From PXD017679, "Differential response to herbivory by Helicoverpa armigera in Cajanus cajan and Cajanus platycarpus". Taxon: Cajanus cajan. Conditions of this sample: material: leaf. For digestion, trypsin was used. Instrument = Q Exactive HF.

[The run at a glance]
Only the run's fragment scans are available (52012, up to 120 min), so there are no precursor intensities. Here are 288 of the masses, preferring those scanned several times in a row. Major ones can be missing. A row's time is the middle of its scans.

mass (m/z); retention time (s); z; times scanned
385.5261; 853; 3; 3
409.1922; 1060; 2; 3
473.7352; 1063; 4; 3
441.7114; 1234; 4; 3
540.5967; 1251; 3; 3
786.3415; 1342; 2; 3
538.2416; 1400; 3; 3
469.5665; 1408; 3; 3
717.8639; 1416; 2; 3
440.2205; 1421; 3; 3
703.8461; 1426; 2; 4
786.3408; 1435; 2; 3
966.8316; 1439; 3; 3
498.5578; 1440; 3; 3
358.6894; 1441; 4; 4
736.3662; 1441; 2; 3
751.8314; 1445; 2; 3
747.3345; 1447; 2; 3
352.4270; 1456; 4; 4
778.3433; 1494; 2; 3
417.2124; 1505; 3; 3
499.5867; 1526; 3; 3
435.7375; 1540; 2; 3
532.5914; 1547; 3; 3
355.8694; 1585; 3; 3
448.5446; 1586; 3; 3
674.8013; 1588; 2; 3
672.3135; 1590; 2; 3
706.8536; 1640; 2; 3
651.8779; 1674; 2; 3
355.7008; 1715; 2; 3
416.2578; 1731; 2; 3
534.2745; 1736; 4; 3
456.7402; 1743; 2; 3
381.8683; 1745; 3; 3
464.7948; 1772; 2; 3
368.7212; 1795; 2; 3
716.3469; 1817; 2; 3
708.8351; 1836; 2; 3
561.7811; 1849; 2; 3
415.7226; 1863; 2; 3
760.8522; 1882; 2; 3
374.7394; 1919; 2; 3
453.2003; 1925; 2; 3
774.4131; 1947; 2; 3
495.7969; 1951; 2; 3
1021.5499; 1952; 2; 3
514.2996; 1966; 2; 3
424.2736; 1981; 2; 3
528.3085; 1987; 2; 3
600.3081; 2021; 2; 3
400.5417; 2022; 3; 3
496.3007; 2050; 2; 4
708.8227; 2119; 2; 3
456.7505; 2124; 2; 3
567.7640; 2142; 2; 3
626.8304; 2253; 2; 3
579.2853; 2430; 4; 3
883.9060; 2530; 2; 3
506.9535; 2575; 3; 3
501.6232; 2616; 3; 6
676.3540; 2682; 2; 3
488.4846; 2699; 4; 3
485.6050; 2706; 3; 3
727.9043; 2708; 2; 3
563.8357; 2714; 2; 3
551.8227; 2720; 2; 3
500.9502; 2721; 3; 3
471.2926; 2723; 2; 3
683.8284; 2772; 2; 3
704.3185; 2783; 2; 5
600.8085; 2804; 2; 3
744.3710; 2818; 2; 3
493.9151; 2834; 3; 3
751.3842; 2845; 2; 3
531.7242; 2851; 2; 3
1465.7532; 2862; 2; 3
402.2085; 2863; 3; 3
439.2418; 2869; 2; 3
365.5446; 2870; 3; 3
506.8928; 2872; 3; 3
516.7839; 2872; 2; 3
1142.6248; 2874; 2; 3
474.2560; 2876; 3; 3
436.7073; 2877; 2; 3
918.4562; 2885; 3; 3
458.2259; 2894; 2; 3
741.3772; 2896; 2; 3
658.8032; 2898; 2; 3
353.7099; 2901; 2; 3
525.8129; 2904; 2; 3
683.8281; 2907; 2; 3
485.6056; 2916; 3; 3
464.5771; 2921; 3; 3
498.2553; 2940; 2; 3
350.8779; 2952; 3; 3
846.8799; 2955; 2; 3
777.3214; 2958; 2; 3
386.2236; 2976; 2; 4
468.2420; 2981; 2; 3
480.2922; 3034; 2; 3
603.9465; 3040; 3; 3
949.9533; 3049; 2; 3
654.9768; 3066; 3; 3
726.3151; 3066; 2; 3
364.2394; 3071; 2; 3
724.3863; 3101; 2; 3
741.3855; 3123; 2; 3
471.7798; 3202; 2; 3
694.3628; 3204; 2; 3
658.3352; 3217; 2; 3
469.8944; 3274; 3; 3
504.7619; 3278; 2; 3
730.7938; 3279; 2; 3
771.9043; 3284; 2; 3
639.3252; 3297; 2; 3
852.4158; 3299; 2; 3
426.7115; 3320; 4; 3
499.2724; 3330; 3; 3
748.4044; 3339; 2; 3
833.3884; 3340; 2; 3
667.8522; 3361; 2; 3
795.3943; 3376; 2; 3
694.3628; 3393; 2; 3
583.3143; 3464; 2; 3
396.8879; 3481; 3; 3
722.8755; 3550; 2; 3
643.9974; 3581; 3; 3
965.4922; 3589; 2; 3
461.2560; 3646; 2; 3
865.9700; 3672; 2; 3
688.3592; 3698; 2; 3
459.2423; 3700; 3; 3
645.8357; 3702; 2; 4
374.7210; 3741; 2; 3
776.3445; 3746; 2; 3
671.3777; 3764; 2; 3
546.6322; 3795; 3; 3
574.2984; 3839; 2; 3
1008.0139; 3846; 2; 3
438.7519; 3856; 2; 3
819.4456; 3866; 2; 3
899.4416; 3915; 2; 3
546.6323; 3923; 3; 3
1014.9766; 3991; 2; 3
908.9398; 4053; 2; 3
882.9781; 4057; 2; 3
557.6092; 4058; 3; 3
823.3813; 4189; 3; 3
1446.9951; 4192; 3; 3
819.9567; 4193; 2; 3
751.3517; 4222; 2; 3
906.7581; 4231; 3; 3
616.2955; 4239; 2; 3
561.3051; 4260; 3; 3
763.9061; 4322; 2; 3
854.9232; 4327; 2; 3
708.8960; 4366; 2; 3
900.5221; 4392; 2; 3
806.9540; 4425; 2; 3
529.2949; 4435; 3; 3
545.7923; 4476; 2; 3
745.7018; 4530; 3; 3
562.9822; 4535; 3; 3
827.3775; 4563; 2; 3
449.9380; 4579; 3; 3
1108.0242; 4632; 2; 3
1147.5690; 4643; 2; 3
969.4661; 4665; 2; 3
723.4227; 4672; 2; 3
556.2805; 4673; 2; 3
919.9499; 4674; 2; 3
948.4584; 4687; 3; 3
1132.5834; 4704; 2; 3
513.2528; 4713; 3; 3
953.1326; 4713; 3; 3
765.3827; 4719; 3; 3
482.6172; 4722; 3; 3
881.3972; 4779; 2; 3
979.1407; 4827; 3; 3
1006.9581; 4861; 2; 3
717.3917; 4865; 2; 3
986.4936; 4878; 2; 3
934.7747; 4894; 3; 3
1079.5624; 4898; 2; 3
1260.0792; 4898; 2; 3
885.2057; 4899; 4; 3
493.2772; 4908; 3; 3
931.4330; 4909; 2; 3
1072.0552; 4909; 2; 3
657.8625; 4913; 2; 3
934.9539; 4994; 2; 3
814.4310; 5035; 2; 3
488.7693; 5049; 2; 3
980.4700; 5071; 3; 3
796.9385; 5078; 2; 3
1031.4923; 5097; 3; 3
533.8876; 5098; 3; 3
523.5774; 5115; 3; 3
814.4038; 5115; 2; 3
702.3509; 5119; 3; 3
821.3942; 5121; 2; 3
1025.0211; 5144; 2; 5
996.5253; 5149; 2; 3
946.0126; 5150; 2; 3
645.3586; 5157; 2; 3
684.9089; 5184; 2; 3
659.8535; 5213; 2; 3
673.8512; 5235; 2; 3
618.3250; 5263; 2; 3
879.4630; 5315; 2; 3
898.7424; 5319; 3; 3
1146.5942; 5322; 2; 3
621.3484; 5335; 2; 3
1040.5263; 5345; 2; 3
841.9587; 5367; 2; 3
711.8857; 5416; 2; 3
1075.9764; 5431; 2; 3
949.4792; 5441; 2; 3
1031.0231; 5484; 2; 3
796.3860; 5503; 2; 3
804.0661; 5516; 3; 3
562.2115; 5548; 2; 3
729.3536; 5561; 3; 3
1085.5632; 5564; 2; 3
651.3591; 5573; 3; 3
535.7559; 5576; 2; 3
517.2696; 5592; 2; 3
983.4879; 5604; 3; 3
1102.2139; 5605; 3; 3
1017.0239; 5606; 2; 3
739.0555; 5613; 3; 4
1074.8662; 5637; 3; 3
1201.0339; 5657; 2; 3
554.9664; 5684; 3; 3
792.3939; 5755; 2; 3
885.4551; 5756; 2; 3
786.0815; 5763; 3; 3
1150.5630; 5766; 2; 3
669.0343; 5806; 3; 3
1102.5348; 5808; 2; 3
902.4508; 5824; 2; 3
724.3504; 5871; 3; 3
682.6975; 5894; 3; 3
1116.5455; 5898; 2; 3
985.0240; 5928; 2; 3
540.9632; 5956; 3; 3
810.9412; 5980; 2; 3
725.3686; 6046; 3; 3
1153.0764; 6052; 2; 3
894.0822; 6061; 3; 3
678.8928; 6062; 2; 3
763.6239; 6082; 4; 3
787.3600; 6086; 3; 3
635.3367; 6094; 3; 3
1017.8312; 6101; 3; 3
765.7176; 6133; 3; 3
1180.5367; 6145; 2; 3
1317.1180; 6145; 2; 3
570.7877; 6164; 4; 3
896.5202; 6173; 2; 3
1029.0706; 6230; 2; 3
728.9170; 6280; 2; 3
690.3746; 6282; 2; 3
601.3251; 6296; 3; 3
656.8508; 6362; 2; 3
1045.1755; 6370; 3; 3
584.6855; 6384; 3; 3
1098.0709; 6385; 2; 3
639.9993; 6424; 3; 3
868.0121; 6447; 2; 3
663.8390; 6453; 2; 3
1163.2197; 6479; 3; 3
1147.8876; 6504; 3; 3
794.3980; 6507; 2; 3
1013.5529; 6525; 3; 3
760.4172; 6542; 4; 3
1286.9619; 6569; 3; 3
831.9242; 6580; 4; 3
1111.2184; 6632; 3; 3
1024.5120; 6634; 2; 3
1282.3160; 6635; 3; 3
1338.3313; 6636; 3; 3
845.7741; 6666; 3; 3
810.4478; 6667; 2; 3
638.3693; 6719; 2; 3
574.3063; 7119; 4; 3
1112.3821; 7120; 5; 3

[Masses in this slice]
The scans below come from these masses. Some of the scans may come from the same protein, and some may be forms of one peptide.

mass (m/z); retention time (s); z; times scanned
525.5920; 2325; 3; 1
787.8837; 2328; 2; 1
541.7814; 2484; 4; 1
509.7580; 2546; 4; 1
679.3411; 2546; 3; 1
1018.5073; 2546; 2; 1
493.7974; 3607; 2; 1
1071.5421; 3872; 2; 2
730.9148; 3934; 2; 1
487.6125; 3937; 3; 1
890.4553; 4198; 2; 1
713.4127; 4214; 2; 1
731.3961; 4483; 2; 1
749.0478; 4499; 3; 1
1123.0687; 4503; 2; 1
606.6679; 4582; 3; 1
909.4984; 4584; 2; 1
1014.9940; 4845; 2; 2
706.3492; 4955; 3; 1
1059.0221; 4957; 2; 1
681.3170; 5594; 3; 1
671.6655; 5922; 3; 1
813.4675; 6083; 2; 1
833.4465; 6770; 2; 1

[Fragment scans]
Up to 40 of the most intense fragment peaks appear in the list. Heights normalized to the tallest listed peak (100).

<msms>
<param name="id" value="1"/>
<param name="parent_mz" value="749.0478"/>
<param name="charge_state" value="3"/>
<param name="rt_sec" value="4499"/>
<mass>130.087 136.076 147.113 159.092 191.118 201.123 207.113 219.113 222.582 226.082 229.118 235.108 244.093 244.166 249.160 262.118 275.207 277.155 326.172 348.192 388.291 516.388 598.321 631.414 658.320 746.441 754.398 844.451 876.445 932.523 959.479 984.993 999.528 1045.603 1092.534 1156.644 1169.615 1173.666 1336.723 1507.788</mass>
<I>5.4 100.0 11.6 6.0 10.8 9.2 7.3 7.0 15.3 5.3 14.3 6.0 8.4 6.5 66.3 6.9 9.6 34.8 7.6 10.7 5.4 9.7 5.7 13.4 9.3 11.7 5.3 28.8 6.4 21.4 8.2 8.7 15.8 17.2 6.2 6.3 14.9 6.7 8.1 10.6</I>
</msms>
Ion assignments: y1 (147.11); y2 (275.21); y3 (388.29); y4 (516.39); y5 (631.41); y6 (746.44); y7 (932.52); y8 (1045.60); y9 (1173.67); y10 (1336.72); y12 (1507.79); y12++ (754.40); y16++ (984.99); b2 (277.16); b3 (348.19); y1-NH3 (130.09); y9-NH3 (1156.64); a2 (249.16); internal AF-CO (191.12); internal YA-CO (207.11); internal AF (219.11); internal NE-H2O (226.08); internal YA (235.11); internal NE (244.09); internal FN (262.12); imm Y (136.08); imm W (159.09)
First choice: IYAFNEGNYQLWDDKLKK
Reliability: 99%

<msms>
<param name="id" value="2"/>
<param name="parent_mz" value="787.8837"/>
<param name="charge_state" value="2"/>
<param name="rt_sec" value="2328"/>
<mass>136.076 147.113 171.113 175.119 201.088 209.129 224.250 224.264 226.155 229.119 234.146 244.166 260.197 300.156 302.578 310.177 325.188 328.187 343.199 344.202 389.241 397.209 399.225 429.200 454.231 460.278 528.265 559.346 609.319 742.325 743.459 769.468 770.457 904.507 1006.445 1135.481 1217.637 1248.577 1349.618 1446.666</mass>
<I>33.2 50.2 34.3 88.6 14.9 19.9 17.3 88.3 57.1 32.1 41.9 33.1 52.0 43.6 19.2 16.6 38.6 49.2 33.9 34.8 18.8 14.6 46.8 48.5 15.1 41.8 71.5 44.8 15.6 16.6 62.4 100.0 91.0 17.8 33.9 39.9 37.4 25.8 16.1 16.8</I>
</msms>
Ion assignments: y1 (147.11); y2 (234.15); y3 (397.21); y6 (742.33); y8 (1006.45); y9 (1135.48); y10 (1248.58); y11 (1349.62); y12 (1446.67); b2 (226.16); b2-NH3 (209.13); b3-NH3 (310.18); imm Y (136.08)
First choice: KPTIEYTSEEYSK
Reliability: 99%

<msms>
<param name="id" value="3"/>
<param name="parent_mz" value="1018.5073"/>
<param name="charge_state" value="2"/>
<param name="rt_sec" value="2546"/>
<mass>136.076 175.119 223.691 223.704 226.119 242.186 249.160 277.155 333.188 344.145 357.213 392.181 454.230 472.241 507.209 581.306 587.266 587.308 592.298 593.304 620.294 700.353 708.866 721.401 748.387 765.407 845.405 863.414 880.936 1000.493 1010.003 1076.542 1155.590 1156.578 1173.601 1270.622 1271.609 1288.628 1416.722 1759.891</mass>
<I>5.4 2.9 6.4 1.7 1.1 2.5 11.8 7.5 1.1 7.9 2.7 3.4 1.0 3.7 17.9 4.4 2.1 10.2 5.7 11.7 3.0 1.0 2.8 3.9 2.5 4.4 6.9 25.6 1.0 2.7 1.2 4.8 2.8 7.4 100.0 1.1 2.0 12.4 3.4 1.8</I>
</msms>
Ion assignments: y1 (175.12); y3 (333.19); y5 (593.30); y6 (721.40); y10 (1076.54); y11 (1173.60); y11++ (587.31); y12 (1288.63); y13 (1416.72); y13++ (708.87); y14++ (765.41); b2 (277.16); b3 (392.18); b4 (507.21); b5 (620.29); b6 (748.39); b7 (863.41); y11-H2O (1155.59); y11-NH3 (1156.58); y12-H2O (1270.62); y12-NH3 (1271.61); y13-NH3++ (700.35); b7-H2O (845.41); a2 (249.16); a5 (592.30); parent-NH3++ (1010.00); internal LK (242.19); internal IDD (344.15); internal DLK (357.21); internal DDLK (472.24); internal PGPSNK (581.31); imm Y (136.08)
First choice: YIDDLKDPGPSNKPYSAR
Reliability: 99%

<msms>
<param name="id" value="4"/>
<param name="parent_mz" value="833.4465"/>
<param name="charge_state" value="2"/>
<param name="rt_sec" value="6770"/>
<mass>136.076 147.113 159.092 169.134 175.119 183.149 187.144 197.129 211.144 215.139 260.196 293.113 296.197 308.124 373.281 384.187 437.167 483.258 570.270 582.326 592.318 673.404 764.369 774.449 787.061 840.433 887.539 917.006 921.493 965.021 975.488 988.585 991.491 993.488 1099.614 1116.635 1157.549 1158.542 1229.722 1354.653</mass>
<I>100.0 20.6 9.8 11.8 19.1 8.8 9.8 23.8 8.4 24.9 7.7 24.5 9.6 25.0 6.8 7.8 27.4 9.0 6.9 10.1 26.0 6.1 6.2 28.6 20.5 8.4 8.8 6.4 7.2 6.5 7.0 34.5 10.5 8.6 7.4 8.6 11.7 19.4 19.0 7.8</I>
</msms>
Ion assignments: y1 (147.11); y2 (260.20); y3 (373.28); y5 (673.40); y6 (774.45); y7 (887.54); y8 (988.59); y9 (1116.64); y10 (1229.72); b3 (308.12); b4 (437.17); b9 (993.49); y9-NH3 (1099.61); internal TL-CO (187.14); internal TL-H2O (197.13); internal TL (215.14); internal YE (293.11); imm Y (136.08); imm W (159.09)
First choice: SGYELQTLTNWLLK
Reliability: 99%

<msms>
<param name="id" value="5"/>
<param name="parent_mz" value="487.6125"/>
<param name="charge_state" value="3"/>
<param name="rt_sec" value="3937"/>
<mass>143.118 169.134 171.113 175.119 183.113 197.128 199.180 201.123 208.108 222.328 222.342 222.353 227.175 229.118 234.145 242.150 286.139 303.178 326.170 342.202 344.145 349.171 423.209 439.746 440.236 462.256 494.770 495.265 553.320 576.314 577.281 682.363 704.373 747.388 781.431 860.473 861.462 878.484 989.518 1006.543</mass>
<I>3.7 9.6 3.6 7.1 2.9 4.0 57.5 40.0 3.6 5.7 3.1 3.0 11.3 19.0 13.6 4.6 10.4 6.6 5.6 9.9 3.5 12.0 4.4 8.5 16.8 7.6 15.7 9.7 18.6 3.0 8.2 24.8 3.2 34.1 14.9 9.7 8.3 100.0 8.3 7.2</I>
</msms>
Ion assignments: y1 (175.12); y2 (303.18); y3 (440.24); y4 (553.32); y5 (682.36); y6 (781.43); y7 (878.48); y7++ (439.75); y8 (1006.54); b2 (227.18); b3 (342.20); y3-NH3 (423.21); y7-H2O (860.47); y7-NH3 (861.46); y8-NH3 (989.52); y8-H2O++ (494.77); y8-NH3++ (495.27); a2 (199.18); internal PV-CO (169.13); internal PV (197.13); internal LD-CO (201.12); internal LD (229.12); internal IQ (242.15); internal PVE (326.17); internal PVEIH (576.31); internal PVEIHQ (704.37)
First choice: ILDIQPVEIHQR
Reliability: 99%
Apparently also in the isolation window: IIGIDIDSK [z=2] - y2 (234.15); y3 (349.17); y4 (462.26); y5 (577.28); y7 (747.39)

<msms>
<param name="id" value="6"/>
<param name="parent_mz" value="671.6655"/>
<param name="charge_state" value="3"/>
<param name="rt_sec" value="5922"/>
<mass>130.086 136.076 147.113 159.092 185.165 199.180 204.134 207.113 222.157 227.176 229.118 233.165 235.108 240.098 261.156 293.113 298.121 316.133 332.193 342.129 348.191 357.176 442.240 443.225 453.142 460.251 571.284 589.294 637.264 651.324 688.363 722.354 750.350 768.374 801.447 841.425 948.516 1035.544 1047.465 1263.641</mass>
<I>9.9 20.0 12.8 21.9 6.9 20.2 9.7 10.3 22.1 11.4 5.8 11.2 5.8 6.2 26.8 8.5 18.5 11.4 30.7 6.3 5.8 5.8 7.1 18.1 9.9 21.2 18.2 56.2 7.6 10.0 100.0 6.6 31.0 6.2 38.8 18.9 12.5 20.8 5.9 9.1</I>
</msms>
Ion assignments: y1 (147.11); y2 (204.13); y3 (261.16); y4 (332.19); y5 (460.25); y6 (589.29); y7 (688.36); y8 (801.45); y9 (948.52); y10 (1035.54); y12 (1263.64); b2 (227.18); b6 (750.35); y1-NH3 (130.09); y5-NH3 (443.23); y6-H2O (571.28); b9-H2O (1047.47); a2 (199.18); a6 (722.35); internal SF-CO (207.11); internal VE (229.12); internal SF (235.11); internal YE (293.11); internal PMS-H2O (298.12); internal PMS (316.13); internal SFI (348.19); internal VEQ (357.18); internal YEC(+57.02) (453.14); imm Y (136.08)
First choice: LLYEC(+57.02)APMSFIVEQAGGK
Reliability: 99%

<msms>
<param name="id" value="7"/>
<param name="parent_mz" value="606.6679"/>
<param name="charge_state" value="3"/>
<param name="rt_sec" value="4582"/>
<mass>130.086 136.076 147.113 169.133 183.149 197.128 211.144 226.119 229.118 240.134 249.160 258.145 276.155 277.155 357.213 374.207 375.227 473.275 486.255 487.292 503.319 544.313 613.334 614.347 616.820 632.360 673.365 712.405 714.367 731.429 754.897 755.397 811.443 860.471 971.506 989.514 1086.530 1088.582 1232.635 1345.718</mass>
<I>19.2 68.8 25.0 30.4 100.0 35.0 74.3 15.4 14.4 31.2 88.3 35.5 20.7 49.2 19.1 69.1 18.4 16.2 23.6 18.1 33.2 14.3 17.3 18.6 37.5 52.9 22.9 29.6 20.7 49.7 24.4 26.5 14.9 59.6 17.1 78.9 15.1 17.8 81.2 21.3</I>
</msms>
Ion assignments: y1 (147.11); y2 (276.16); y3 (375.23); y4 (503.32); y5 (632.36); y6 (731.43); y7 (860.47); y8 (989.51); y9 (1088.58); y11 (1232.64); y11++ (616.82); y12 (1345.72); y12++ (673.37); y13++ (754.90); y14++ (811.44); b2 (197.13); b4 (473.28); y1-NH3 (130.09); y2-H2O (258.15); y3-H2O (357.21); y5-H2O (614.35); y8-H2O (971.51); y8-H2O++ (486.26); b7-H2O (712.41); a2 (169.13); internal PL-CO (183.15); internal PL (211.14); internal VE (229.12); internal LY-CO (249.16); internal LY (277.16); internal PLY (374.21); internal PLYI (487.29); internal PLYIG (544.31); imm Y (136.08); y13++ iso1 (755.40)
First choice: VPLYIGSVEEVEKVEK
Reliability: 99%

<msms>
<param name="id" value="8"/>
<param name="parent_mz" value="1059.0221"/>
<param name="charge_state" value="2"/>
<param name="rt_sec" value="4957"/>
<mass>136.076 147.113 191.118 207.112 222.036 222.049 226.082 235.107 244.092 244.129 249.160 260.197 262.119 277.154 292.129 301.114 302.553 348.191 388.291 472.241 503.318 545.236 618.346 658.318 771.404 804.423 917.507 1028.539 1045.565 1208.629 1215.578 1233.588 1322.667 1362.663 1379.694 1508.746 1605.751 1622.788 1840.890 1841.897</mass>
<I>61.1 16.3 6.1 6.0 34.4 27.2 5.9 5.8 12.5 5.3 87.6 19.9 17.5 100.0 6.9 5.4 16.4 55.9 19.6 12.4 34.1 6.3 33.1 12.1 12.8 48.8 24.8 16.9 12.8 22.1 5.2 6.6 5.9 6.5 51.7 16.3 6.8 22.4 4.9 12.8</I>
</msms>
Against scan 1, the neutral mass is about 128.09 Da lighter. Recurring here: that scan's b2, b3 and y1. Moved by the same mass: that scan's y3 to 260.20 (y2 here), y4 to 388.29 (y3 here), y5 to 503.32 (y4 here), y6 to 618.35 (y5 here), y7 to 804.42 (y6 here).
Ion assignments: y1 (147.11); y2 (260.20); y3 (388.29); y4 (503.32); y5 (618.35); y6 (804.42); y7 (917.51); y8 (1045.57); y9 (1208.63); y10 (1322.67); y11 (1379.69); y12 (1508.75); y13 (1622.79); y15 (1840.89); b2 (277.15); b3 (348.19); y8-NH3 (1028.54); y11-NH3 (1362.66); y13-NH3 (1605.75); a2 (249.16); internal YA-CO (207.11); internal NE-H2O (226.08); internal YA (235.11); internal NE (244.09); internal DK (244.13); internal FN (262.12); internal YQ (292.13); internal NEG (301.11); internal DDKL (472.24); internal WDDK (545.24); imm Y (136.08)
First choice: IYAFNEGNYQLWDDKLK
Reliability: 99%

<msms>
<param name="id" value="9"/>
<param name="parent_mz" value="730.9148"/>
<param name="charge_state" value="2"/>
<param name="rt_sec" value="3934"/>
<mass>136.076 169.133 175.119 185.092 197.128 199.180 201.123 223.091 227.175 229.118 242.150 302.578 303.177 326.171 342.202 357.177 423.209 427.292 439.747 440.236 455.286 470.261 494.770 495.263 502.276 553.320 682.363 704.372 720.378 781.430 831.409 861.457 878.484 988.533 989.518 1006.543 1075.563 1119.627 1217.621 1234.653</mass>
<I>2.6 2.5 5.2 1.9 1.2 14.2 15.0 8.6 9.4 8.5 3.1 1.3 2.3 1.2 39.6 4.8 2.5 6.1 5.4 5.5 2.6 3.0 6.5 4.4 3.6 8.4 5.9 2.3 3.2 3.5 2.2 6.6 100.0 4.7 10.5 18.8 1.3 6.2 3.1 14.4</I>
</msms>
Same neutral mass as scan 5, in a different charge state and at about the same time. Recurring here: scan 5's y2, y3, y4, y5, y6, y7, y7++ and y8.
Ion assignments: y1 (175.12); y2 (303.18); y3 (440.24); y4 (553.32); y5 (682.36); y6 (781.43); y7 (878.48); y7++ (439.75); y8 (1006.54); y9 (1119.63); y10 (1234.65); b2 (227.18); b3 (342.20); b4 (455.29); y3-NH3 (423.21); y7-NH3 (861.46); y8-H2O (988.53); y8-NH3 (989.52); y8-H2O++ (494.77); y8-NH3++ (495.26); y10-NH3 (1217.62); a2 (199.18); a4 (427.29); internal PV-CO (169.13); internal PV (197.13); internal LD-CO (201.12); internal LD (229.12); internal IQ (242.15); internal PVE (326.17); internal DIQ (357.18); internal LDIQ (470.26); internal PVEIHQ (704.37)
First choice: ILDIQPVEIHQR
Reliability: 99%

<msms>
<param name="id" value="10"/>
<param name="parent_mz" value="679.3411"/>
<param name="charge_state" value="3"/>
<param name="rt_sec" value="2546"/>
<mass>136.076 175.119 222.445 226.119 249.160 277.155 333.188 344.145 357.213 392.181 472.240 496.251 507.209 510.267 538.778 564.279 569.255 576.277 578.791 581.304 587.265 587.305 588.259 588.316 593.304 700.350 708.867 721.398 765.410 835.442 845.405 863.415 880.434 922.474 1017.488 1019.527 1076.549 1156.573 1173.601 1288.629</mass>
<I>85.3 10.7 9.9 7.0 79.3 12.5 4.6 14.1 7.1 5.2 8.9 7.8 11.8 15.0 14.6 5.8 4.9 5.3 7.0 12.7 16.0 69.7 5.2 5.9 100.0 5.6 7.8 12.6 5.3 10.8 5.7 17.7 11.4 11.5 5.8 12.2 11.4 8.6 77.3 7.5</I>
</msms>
The same neutral mass as scan 3, in a different charge state and at about the same time. The peaks in common include scan 3's y5, y6, y10, y11, y11++, y12, y13++ and y14++.
Ion assignments: y1 (175.12); y3 (333.19); y4 (496.25); y5 (593.30); y6 (721.40); y7 (835.44); y8 (922.47); y9 (1019.53); y9++ (510.27); y10 (1076.55); y10++ (538.78); y11 (1173.60); y11++ (587.31); y12 (1288.63); y13++ (708.87); y14++ (765.41); y16++ (880.43); b2 (277.16); b3 (392.18); b4 (507.21); b7 (863.42); b9 (1017.49); y5-NH3 (576.28); y11-NH3 (1156.57); y11-NH3++ (578.79); y13-NH3++ (700.35); b7-H2O (845.41); a2 (249.16); internal IDD (344.15); internal DLK (357.21); internal DDLK (472.24); internal PGPSNK (581.30); imm Y (136.08)
First choice: YIDDLKDPGPSNKPYSAR
Reliability: 99%

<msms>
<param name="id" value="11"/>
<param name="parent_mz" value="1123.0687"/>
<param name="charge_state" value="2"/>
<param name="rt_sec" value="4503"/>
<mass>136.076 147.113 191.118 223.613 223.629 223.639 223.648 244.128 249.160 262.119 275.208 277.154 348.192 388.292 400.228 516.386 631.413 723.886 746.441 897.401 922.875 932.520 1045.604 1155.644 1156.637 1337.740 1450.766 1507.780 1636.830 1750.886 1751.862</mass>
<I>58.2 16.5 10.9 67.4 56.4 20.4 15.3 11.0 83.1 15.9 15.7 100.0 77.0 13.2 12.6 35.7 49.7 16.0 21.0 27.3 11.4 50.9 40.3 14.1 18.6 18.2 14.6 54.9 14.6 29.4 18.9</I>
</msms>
Same neutral mass as scan 1, at another charge and at about the same time. Shared peaks include scan 1's y2, y3, y4, y5, y6, y7, y8 and y12.
Ion assignments: y1 (147.11); y2 (275.21); y3 (388.29); y4 (516.39); y5 (631.41); y6 (746.44); y7 (932.52); y8 (1045.60); y11 (1450.77); y12 (1507.78); y13 (1636.83); y14 (1750.89); b2 (277.15); b3 (348.19); y9-H2O (1155.64); y9-NH3 (1156.64); a2 (249.16); internal DK (244.13); internal FN (262.12); imm Y (136.08)
First choice: IYAFNEGNYQLWDDKLKK
Reliability: 99%

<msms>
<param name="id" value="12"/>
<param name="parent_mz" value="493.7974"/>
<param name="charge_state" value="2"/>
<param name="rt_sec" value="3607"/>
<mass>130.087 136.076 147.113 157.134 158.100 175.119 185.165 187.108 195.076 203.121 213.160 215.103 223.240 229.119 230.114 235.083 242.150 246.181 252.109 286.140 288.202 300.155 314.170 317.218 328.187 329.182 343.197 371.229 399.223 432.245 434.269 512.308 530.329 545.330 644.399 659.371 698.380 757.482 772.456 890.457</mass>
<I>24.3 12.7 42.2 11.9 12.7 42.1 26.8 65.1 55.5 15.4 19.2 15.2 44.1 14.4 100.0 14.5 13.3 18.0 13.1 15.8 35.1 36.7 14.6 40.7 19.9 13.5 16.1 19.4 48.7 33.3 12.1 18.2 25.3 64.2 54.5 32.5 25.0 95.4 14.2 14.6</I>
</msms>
Ion assignments: y1 (147.11); y2 (246.18); y3 (317.22); y4 (432.25); y5 (545.33); y6 (644.40); y7 (757.48); b2 (230.11); b3 (343.20); y1-NH3 (130.09); y8-H2O++ (434.27); internal LV-CO (185.17); internal LV (213.16); internal LD (229.12); internal QL (242.15); internal DAV (286.14); internal LDA (300.16); internal VLD (328.19); internal VLDA (399.22)
First choice: TQLVLDAVK
Reliability: 99%

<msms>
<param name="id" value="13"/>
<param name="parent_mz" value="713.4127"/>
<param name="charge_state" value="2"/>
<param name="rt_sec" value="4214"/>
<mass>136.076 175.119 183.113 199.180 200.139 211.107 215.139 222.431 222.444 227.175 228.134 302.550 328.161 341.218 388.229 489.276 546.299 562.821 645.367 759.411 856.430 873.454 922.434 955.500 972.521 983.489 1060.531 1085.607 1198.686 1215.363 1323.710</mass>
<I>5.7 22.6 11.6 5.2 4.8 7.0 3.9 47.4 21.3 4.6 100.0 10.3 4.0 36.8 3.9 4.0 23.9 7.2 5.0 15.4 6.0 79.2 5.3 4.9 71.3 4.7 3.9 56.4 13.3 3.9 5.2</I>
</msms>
Ion assignments: y1 (175.12); y3 (388.23); y4 (489.28); y5 (546.30); y6 (645.37); y7 (759.41); y8 (873.45); y9 (972.52); y10 (1085.61); y11 (1198.69); b2 (228.13); b3 (341.22); y8-NH3 (856.43); y9-NH3 (955.50); b2-NH3 (211.11); a2 (200.14); internal IL-CO (199.18); internal IL (227.18); internal VNN (328.16)
First choice: LNILVNNVGTNVR
Reliability: 99%

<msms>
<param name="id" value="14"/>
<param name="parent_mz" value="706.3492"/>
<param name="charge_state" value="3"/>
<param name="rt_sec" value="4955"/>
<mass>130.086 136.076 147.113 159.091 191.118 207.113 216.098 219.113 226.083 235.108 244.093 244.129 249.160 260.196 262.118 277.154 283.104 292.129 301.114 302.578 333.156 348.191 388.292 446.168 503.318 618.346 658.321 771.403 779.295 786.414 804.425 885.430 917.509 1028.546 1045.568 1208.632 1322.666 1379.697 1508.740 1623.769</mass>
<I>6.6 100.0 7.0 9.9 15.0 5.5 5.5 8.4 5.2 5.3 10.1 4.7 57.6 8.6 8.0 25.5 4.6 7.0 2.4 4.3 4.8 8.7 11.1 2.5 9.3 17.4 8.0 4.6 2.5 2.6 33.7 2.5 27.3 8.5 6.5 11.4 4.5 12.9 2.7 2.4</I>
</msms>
Same neutral mass as scan 8, in a different charge state and at about the same time. Shared peaks include scan 8's y5, y6, y7, y8, y9, y10, y11 and y12.
Ion assignments: y1 (147.11); y2 (260.20); y3 (388.29); y4 (503.32); y5 (618.35); y6 (804.43); y7 (917.51); y8 (1045.57); y9 (1208.63); y10 (1322.67); y11 (1379.70); y12 (1508.74); y14++ (885.43); b2 (277.15); b3 (348.19); y1-NH3 (130.09); y6-H2O (786.41); y8-NH3 (1028.55); a2 (249.16); internal AF-CO (191.12); internal YA-CO (207.11); internal NE-CO (216.10); internal AF (219.11); internal NE-H2O (226.08); internal YA (235.11); internal NE (244.09); internal DK (244.13); internal FN (262.12); internal NEG-H2O (283.10); internal YQ (292.13); internal NEG (301.11); internal AFN (333.16); imm Y (136.08); imm W (159.09)
First choice: IYAFNEGNYQLWDDKLK
Reliability: 99%

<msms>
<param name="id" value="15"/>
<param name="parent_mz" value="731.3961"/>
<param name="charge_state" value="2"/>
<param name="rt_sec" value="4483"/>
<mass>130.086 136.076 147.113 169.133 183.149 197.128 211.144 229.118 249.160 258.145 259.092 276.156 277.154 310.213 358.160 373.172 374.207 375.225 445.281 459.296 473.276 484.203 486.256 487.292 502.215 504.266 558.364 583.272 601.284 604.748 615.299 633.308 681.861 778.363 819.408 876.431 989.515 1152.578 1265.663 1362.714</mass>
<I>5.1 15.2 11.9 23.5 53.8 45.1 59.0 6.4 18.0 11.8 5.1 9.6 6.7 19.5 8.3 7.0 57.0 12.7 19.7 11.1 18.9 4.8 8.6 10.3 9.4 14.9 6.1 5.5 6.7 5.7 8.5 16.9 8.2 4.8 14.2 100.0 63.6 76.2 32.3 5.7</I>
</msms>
Relative to scan 7, this peptide measures about 356.20 Da lighter. Shared peaks include scan 7's b2, b4, y1, y2 and y3. Moved by the same mass: scan 7's y7 to 504.27 (y4 here), y8 to 633.31 (y5 here), y11 to 876.43 (y8 here), y12 to 989.52 (y9 here).
Ion assignments: y1 (147.11); y2 (276.16); y3 (375.23); y4 (504.27); y5 (633.31); y7 (819.41); y8 (876.43); y9 (989.52); y10 (1152.58); y11 (1265.66); y12 (1362.71); y12++ (681.86); b2 (197.13); b3 (310.21); b4 (473.28); y1-NH3 (130.09); y2-H2O (258.15); y4-H2O (486.26); y5-H2O (615.30); a2 (169.13); a4 (445.28); internal PL-CO (183.15); internal PL (211.14); internal VE (229.12); internal LY-CO (249.16); internal EE (259.09); internal LY (277.15); internal VEE (358.16); internal GSVE (373.17); internal PLY (374.21); internal PLYI (487.29); imm Y (136.08)
First choice: VPLYIGSVEEVEK
Reliability: 99%

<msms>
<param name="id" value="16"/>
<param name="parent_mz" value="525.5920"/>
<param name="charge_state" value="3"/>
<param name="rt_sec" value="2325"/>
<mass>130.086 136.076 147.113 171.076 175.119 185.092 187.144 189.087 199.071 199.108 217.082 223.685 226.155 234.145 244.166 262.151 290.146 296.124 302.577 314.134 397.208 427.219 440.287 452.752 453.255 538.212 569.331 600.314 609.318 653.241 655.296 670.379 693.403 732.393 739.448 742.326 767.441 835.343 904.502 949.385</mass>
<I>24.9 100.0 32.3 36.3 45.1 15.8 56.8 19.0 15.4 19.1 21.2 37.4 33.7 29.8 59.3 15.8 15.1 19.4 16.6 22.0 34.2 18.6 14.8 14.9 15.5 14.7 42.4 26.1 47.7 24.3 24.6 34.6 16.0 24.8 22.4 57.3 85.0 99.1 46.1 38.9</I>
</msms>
The same neutral mass as scan 2, at another charge and at about the same time. Recurring here: scan 2's b2, y1, y2, y3 and y6.
Ion assignments: y1 (147.11); y2 (234.15); y3 (397.21); y3++ (199.11); y5 (655.30); y6 (742.33); b2 (226.16); b4 (440.29); b5 (569.33); b6 (732.39); y1-NH3 (130.09); imm Y (136.08)
First choice: KPTIEYTSEEYSK
Reliability: 99%

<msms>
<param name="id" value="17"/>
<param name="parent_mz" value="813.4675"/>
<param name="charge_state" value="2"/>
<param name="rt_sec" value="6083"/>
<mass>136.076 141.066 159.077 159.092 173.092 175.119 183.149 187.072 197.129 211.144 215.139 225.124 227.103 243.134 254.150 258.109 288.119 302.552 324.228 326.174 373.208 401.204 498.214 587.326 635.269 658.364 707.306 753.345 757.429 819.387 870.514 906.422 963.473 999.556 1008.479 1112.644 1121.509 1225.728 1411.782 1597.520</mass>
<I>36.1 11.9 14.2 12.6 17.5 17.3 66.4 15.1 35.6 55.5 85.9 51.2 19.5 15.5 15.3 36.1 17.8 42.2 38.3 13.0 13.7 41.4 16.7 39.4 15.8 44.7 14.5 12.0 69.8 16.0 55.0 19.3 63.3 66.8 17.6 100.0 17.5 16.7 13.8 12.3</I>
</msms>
Ion assignments: none made
First choice: not identified

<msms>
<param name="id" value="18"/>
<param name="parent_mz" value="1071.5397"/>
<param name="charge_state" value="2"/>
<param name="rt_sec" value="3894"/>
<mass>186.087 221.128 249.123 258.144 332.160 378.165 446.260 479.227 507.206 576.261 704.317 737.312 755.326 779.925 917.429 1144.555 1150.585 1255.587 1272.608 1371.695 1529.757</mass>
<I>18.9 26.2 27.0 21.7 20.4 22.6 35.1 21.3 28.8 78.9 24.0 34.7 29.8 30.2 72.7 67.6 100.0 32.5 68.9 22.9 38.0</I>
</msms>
Ion assignments: y5 (576.26); y6 (704.32); y8 (917.43); y11 (1144.56); y12 (1272.61); y13 (1371.70); y15 (1529.76); b2 (186.09); y2-NH3 (258.14); y12-NH3 (1255.59)
First choice: ANISNLTGVQGAVNVQGEDQK
Reliability: 90%

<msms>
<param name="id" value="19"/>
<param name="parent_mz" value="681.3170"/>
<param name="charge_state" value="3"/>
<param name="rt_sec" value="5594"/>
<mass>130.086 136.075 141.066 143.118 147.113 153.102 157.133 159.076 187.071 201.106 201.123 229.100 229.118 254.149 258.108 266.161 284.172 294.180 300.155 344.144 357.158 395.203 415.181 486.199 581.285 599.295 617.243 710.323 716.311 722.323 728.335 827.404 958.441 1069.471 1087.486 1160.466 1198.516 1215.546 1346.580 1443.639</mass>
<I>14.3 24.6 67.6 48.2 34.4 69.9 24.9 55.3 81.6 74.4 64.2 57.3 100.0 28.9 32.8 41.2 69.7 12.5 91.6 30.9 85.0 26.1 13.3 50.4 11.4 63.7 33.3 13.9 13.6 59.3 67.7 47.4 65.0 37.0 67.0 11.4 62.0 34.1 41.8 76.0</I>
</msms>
Ion assignments: none made
First choice: no peptide assigned

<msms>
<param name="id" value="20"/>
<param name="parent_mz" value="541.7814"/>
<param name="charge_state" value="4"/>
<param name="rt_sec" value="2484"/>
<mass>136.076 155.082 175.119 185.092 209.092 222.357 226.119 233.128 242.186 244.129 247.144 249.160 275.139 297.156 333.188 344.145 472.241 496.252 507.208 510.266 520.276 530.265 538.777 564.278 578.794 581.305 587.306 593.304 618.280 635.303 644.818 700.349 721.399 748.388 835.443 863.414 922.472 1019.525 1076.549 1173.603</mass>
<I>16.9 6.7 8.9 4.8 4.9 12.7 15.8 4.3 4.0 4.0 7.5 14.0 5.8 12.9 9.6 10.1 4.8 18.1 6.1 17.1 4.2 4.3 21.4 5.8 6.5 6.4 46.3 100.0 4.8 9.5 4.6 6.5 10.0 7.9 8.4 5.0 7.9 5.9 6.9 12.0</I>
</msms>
Against scan 10, the neutral mass is about 128.10 Da heavier. The peaks in common include that scan's y7, y8, y9, y9++, y10, y10++, y11 and y11++. Shifted by that mass: that scan's b3 to 520.28 (b4 here), b4 to 635.30 (b5 here).
Ion assignments: y1 (175.12); y3 (333.19); y4 (496.25); y5 (593.30); y5++ (297.16); y6 (721.40); y7 (835.44); y8 (922.47); y9 (1019.53); y9++ (510.27); y10 (1076.55); y10++ (538.78); y11 (1173.60); y11++ (587.31); y12++ (644.82); b4 (520.28); b5 (635.30); b6 (748.39); y10-NH3++ (530.27); y11-NH3++ (578.79); y13-NH3++ (700.35); b2-NH3 (275.14); b5-NH3 (618.28); internal PG (155.08); internal PS (185.09); internal LK (242.19); internal KD (244.13); internal IDD (344.15); internal DDLK (472.24); internal YIDD (507.21); internal PGPSNK (581.31); imm Y (136.08)
First choice: KYIDDLKDPGPSNKPYSAR
Reliability: 99%

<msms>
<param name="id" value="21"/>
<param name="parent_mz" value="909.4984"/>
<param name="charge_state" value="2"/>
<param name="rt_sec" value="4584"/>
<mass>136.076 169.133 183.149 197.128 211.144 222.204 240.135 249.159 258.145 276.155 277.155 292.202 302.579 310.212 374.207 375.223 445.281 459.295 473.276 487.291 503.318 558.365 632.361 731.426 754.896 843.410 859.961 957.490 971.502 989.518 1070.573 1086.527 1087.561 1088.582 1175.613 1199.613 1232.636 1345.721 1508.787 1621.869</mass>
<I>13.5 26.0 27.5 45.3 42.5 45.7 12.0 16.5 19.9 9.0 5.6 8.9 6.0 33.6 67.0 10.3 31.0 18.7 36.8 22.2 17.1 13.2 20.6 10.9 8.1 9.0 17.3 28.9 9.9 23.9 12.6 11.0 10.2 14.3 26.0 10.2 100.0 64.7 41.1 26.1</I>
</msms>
The same neutral mass as scan 7, at another charge and at about the same time. Shared peaks include that scan's y4, y5, y6, y8, y9, y11, y12 and y13++.
Ion assignments: y2 (276.16); y3 (375.22); y4 (503.32); y5 (632.36); y6 (731.43); y8 (989.52); y9 (1088.58); y10 (1175.61); y11 (1232.64); y12 (1345.72); y13 (1508.79); y13++ (754.90); y14 (1621.87); y15++ (859.96); b2 (197.13); b3 (310.21); b4 (473.28); b10 (1087.56); y2-H2O (258.15); y8-H2O (971.50); y9-H2O (1070.57); b3-H2O (292.20); a2 (169.13); a4 (445.28); internal PL-CO (183.15); internal PL (211.14); internal LY-CO (249.16); internal LY (277.16); internal PLY (374.21); internal PLYI (487.29); imm Y (136.08)
First choice: VPLYIGSVEEVEKVEK
Reliability: 99%

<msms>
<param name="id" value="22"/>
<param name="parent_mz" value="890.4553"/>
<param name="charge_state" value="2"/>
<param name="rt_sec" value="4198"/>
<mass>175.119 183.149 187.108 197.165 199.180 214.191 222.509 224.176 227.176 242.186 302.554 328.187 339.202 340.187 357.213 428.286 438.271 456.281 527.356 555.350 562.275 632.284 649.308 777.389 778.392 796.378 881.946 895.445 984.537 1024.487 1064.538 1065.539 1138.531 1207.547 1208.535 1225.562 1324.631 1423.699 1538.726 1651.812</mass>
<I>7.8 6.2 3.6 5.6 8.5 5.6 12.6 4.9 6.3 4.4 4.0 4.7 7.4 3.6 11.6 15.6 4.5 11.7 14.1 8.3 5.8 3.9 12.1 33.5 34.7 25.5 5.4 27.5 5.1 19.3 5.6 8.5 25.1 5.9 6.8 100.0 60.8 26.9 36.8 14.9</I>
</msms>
Ion assignments: y1 (175.12); y4 (562.28); y5 (649.31); y6 (796.38); y7 (895.45); y8 (1024.49); y9 (1138.53); y10 (1225.56); y11 (1324.63); y12 (1423.70); y13 (1538.73); y14 (1651.81); b2 (242.19); b3 (357.21); b4 (456.28); b5 (555.35); b9 (984.54); y5-NH3 (632.28); y10-H2O (1207.55); y10-NH3 (1208.54); b2-H2O (224.18); b3-H2O (339.20); b3-NH3 (340.19); b4-H2O (438.27); a2 (214.19); a4 (428.29); a5 (527.36); parent-NH3++ (881.95); internal VS (187.11); internal LDV (328.19)
First choice: KLDVVSNEVFSNC(+57.02)LR
Reliability: 99%

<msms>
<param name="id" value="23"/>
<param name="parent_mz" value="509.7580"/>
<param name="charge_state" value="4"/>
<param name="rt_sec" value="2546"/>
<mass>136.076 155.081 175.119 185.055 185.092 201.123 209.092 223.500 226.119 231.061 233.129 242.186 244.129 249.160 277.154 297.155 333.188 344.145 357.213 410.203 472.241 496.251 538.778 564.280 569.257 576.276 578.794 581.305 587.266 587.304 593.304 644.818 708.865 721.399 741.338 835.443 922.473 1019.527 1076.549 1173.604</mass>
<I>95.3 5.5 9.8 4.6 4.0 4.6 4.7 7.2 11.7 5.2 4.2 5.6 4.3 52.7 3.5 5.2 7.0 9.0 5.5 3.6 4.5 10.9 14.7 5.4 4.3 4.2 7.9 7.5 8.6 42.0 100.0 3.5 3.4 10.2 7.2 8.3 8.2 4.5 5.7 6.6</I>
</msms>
Same neutral mass as scan 10, at another charge and at about the same time. Shared peaks include scan 10's y7, y8, y9, y10, y10++, y11, y11++ and y13++.
Ion assignments: y1 (175.12); y3 (333.19); y4 (496.25); y5 (593.30); y5++ (297.16); y6 (721.40); y7 (835.44); y8 (922.47); y9 (1019.53); y10 (1076.55); y10++ (538.78); y11 (1173.60); y11++ (587.30); y12++ (644.82); y13++ (708.87); b2 (277.15); y5-NH3 (576.28); y11-NH3++ (578.79); a2 (249.16); internal PG (155.08); internal PS (185.09); internal DD (231.06); internal LK (242.19); internal KD (244.13); internal IDD (344.15); internal DLK (357.21); internal DDLK (472.24); internal PGPSNK (581.31); imm Y (136.08)
First choice: YIDDLKDPGPSNKPYSAR
Reliability: 99%

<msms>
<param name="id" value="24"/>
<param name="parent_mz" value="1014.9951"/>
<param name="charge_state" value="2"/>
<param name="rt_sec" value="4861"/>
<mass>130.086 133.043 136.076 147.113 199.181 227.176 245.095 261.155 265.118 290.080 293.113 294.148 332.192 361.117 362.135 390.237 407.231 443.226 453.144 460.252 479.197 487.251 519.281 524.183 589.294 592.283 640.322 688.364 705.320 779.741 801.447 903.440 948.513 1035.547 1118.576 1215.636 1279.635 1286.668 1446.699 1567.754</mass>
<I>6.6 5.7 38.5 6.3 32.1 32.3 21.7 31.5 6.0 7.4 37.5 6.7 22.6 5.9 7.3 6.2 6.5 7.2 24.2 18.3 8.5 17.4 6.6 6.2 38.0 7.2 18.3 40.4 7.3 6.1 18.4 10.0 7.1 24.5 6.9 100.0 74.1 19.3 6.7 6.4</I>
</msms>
Compared with scan 6, this peptide measures about 16.00 Da heavier. Shared peaks include that scan's y3, y4, y5, y6, y7, y8, y9 and y10. Moved by the same mass: that scan's y12 to 1279.64.
Ion assignments: y1 (147.11); y3 (261.16); y4 (332.19); y5 (460.25); y6 (589.29); y7 (688.36); y8 (801.45); y9 (948.51); y10 (1035.55); y12 (1279.64); y12++ (640.32); b2 (227.18); b3 (390.24); b4 (519.28); y1-NH3 (130.09); y5-NH3 (443.23); y12-CH4SO (1215.64); y13-CH4SO (1286.67); y14-CH4SO (1446.70); a2 (199.18); internal PM(+15.99) (245.10); internal YE-CO (265.12); internal EC(+57.02) (290.08); internal YE (293.11); internal EC(+57.02)A (361.12); internal YEC(+57.02) (453.14); internal PM(+15.99)SF (479.20); internal YEC(+57.02)A (524.18); internal PM(+15.99)SFI (592.28); imm C(cam) (133.04); imm Y (136.08)
First choice: LLYEC(+57.02)APM(+15.99)SFIVEQAGGK
Reliability: 99%

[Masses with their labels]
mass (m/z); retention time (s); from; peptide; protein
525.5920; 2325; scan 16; KPTIEYTSEEYSK; Tropinone reductase isogeny (A0A151R8H1)
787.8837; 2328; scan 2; KPTIEYTSEEYSK; Tropinone reductase isogeny (A0A151R8H1)
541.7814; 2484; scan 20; KYIDDLKDPGPSNKPYSAR; fructose-bisphosphatase (A0A151RXX4)
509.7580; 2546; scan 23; YIDDLKDPGPSNKPYSAR; fructose-bisphosphatase (A0A151RXX4)
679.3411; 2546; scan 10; YIDDLKDPGPSNKPYSAR; fructose-bisphosphatase (A0A151RXX4)
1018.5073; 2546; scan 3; YIDDLKDPGPSNKPYSAR; fructose-bisphosphatase (A0A151RXX4)
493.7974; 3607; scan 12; TQLVLDAVK; Oxidoreductase At4g09670 family (A0A151S8B4)
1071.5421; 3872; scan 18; ANISNLTGVQGAVNVQGEDQK; fructose-bisphosphatase (A0A151RXX4)
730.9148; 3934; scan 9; ILDIQPVEIHQR; fructose-bisphosphatase (A0A151RXX4)
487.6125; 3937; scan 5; ILDIQPVEIHQR; fructose-bisphosphatase (A0A151RXX4)
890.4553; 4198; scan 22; KLDVVSNEVFSNC(+57.02)LR; fructose-bisphosphatase (A0A151RXX4)
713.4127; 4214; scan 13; LNILVNNVGTNVR; Tropinone reductase isogeny (A0A151R8H1)
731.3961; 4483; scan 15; VPLYIGSVEEVEK; fructose-bisphosphatase (A0A151RXX4)
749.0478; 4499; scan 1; IYAFNEGNYQLWDDKLKK; fructose-bisphosphatase (A0A151RXX4)
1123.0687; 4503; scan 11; IYAFNEGNYQLWDDKLKK; fructose-bisphosphatase (A0A151RXX4)
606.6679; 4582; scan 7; VPLYIGSVEEVEKVEK; fructose-bisphosphatase (A0A151RXX4)
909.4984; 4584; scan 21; VPLYIGSVEEVEKVEK; fructose-bisphosphatase (A0A151RXX4)
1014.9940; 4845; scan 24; LLYEC(+57.02)APM(+15.99)SFIVEQAGGK; fructose-bisphosphatase (A0A151RXX4)
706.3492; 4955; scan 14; IYAFNEGNYQLWDDKLK; fructose-bisphosphatase (A0A151RXX4)
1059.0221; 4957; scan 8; IYAFNEGNYQLWDDKLK; fructose-bisphosphatase (A0A151RXX4)
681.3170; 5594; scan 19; unknown; -
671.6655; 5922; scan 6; LLYEC(+57.02)APMSFIVEQAGGK; fructose-bisphosphatase (A0A151RXX4)
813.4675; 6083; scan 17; unknown; -
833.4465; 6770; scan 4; SGYELQTLTNWLLK; fructose-bisphosphatase (A0A151RXX4)

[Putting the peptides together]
- Scans 1, 3, 4, 5, 6, 7, 8, 9, 10, 11, 14, 15, 18, 20, 21, 22, 23 and 24: 11 peptides of fructose-bisphosphatase (KK1_030942, A0A151RXX4). These scans cover residues 69-82, 114-149, 285-320, 354-371 and 379-406 of its 409 residues.
- Scans 2, 13 and 16: 2 peptides of Tropinone reductase isogeny (KK1_039895, A0A151R8H1). These scans cover residues 96-121 of its 271 residues.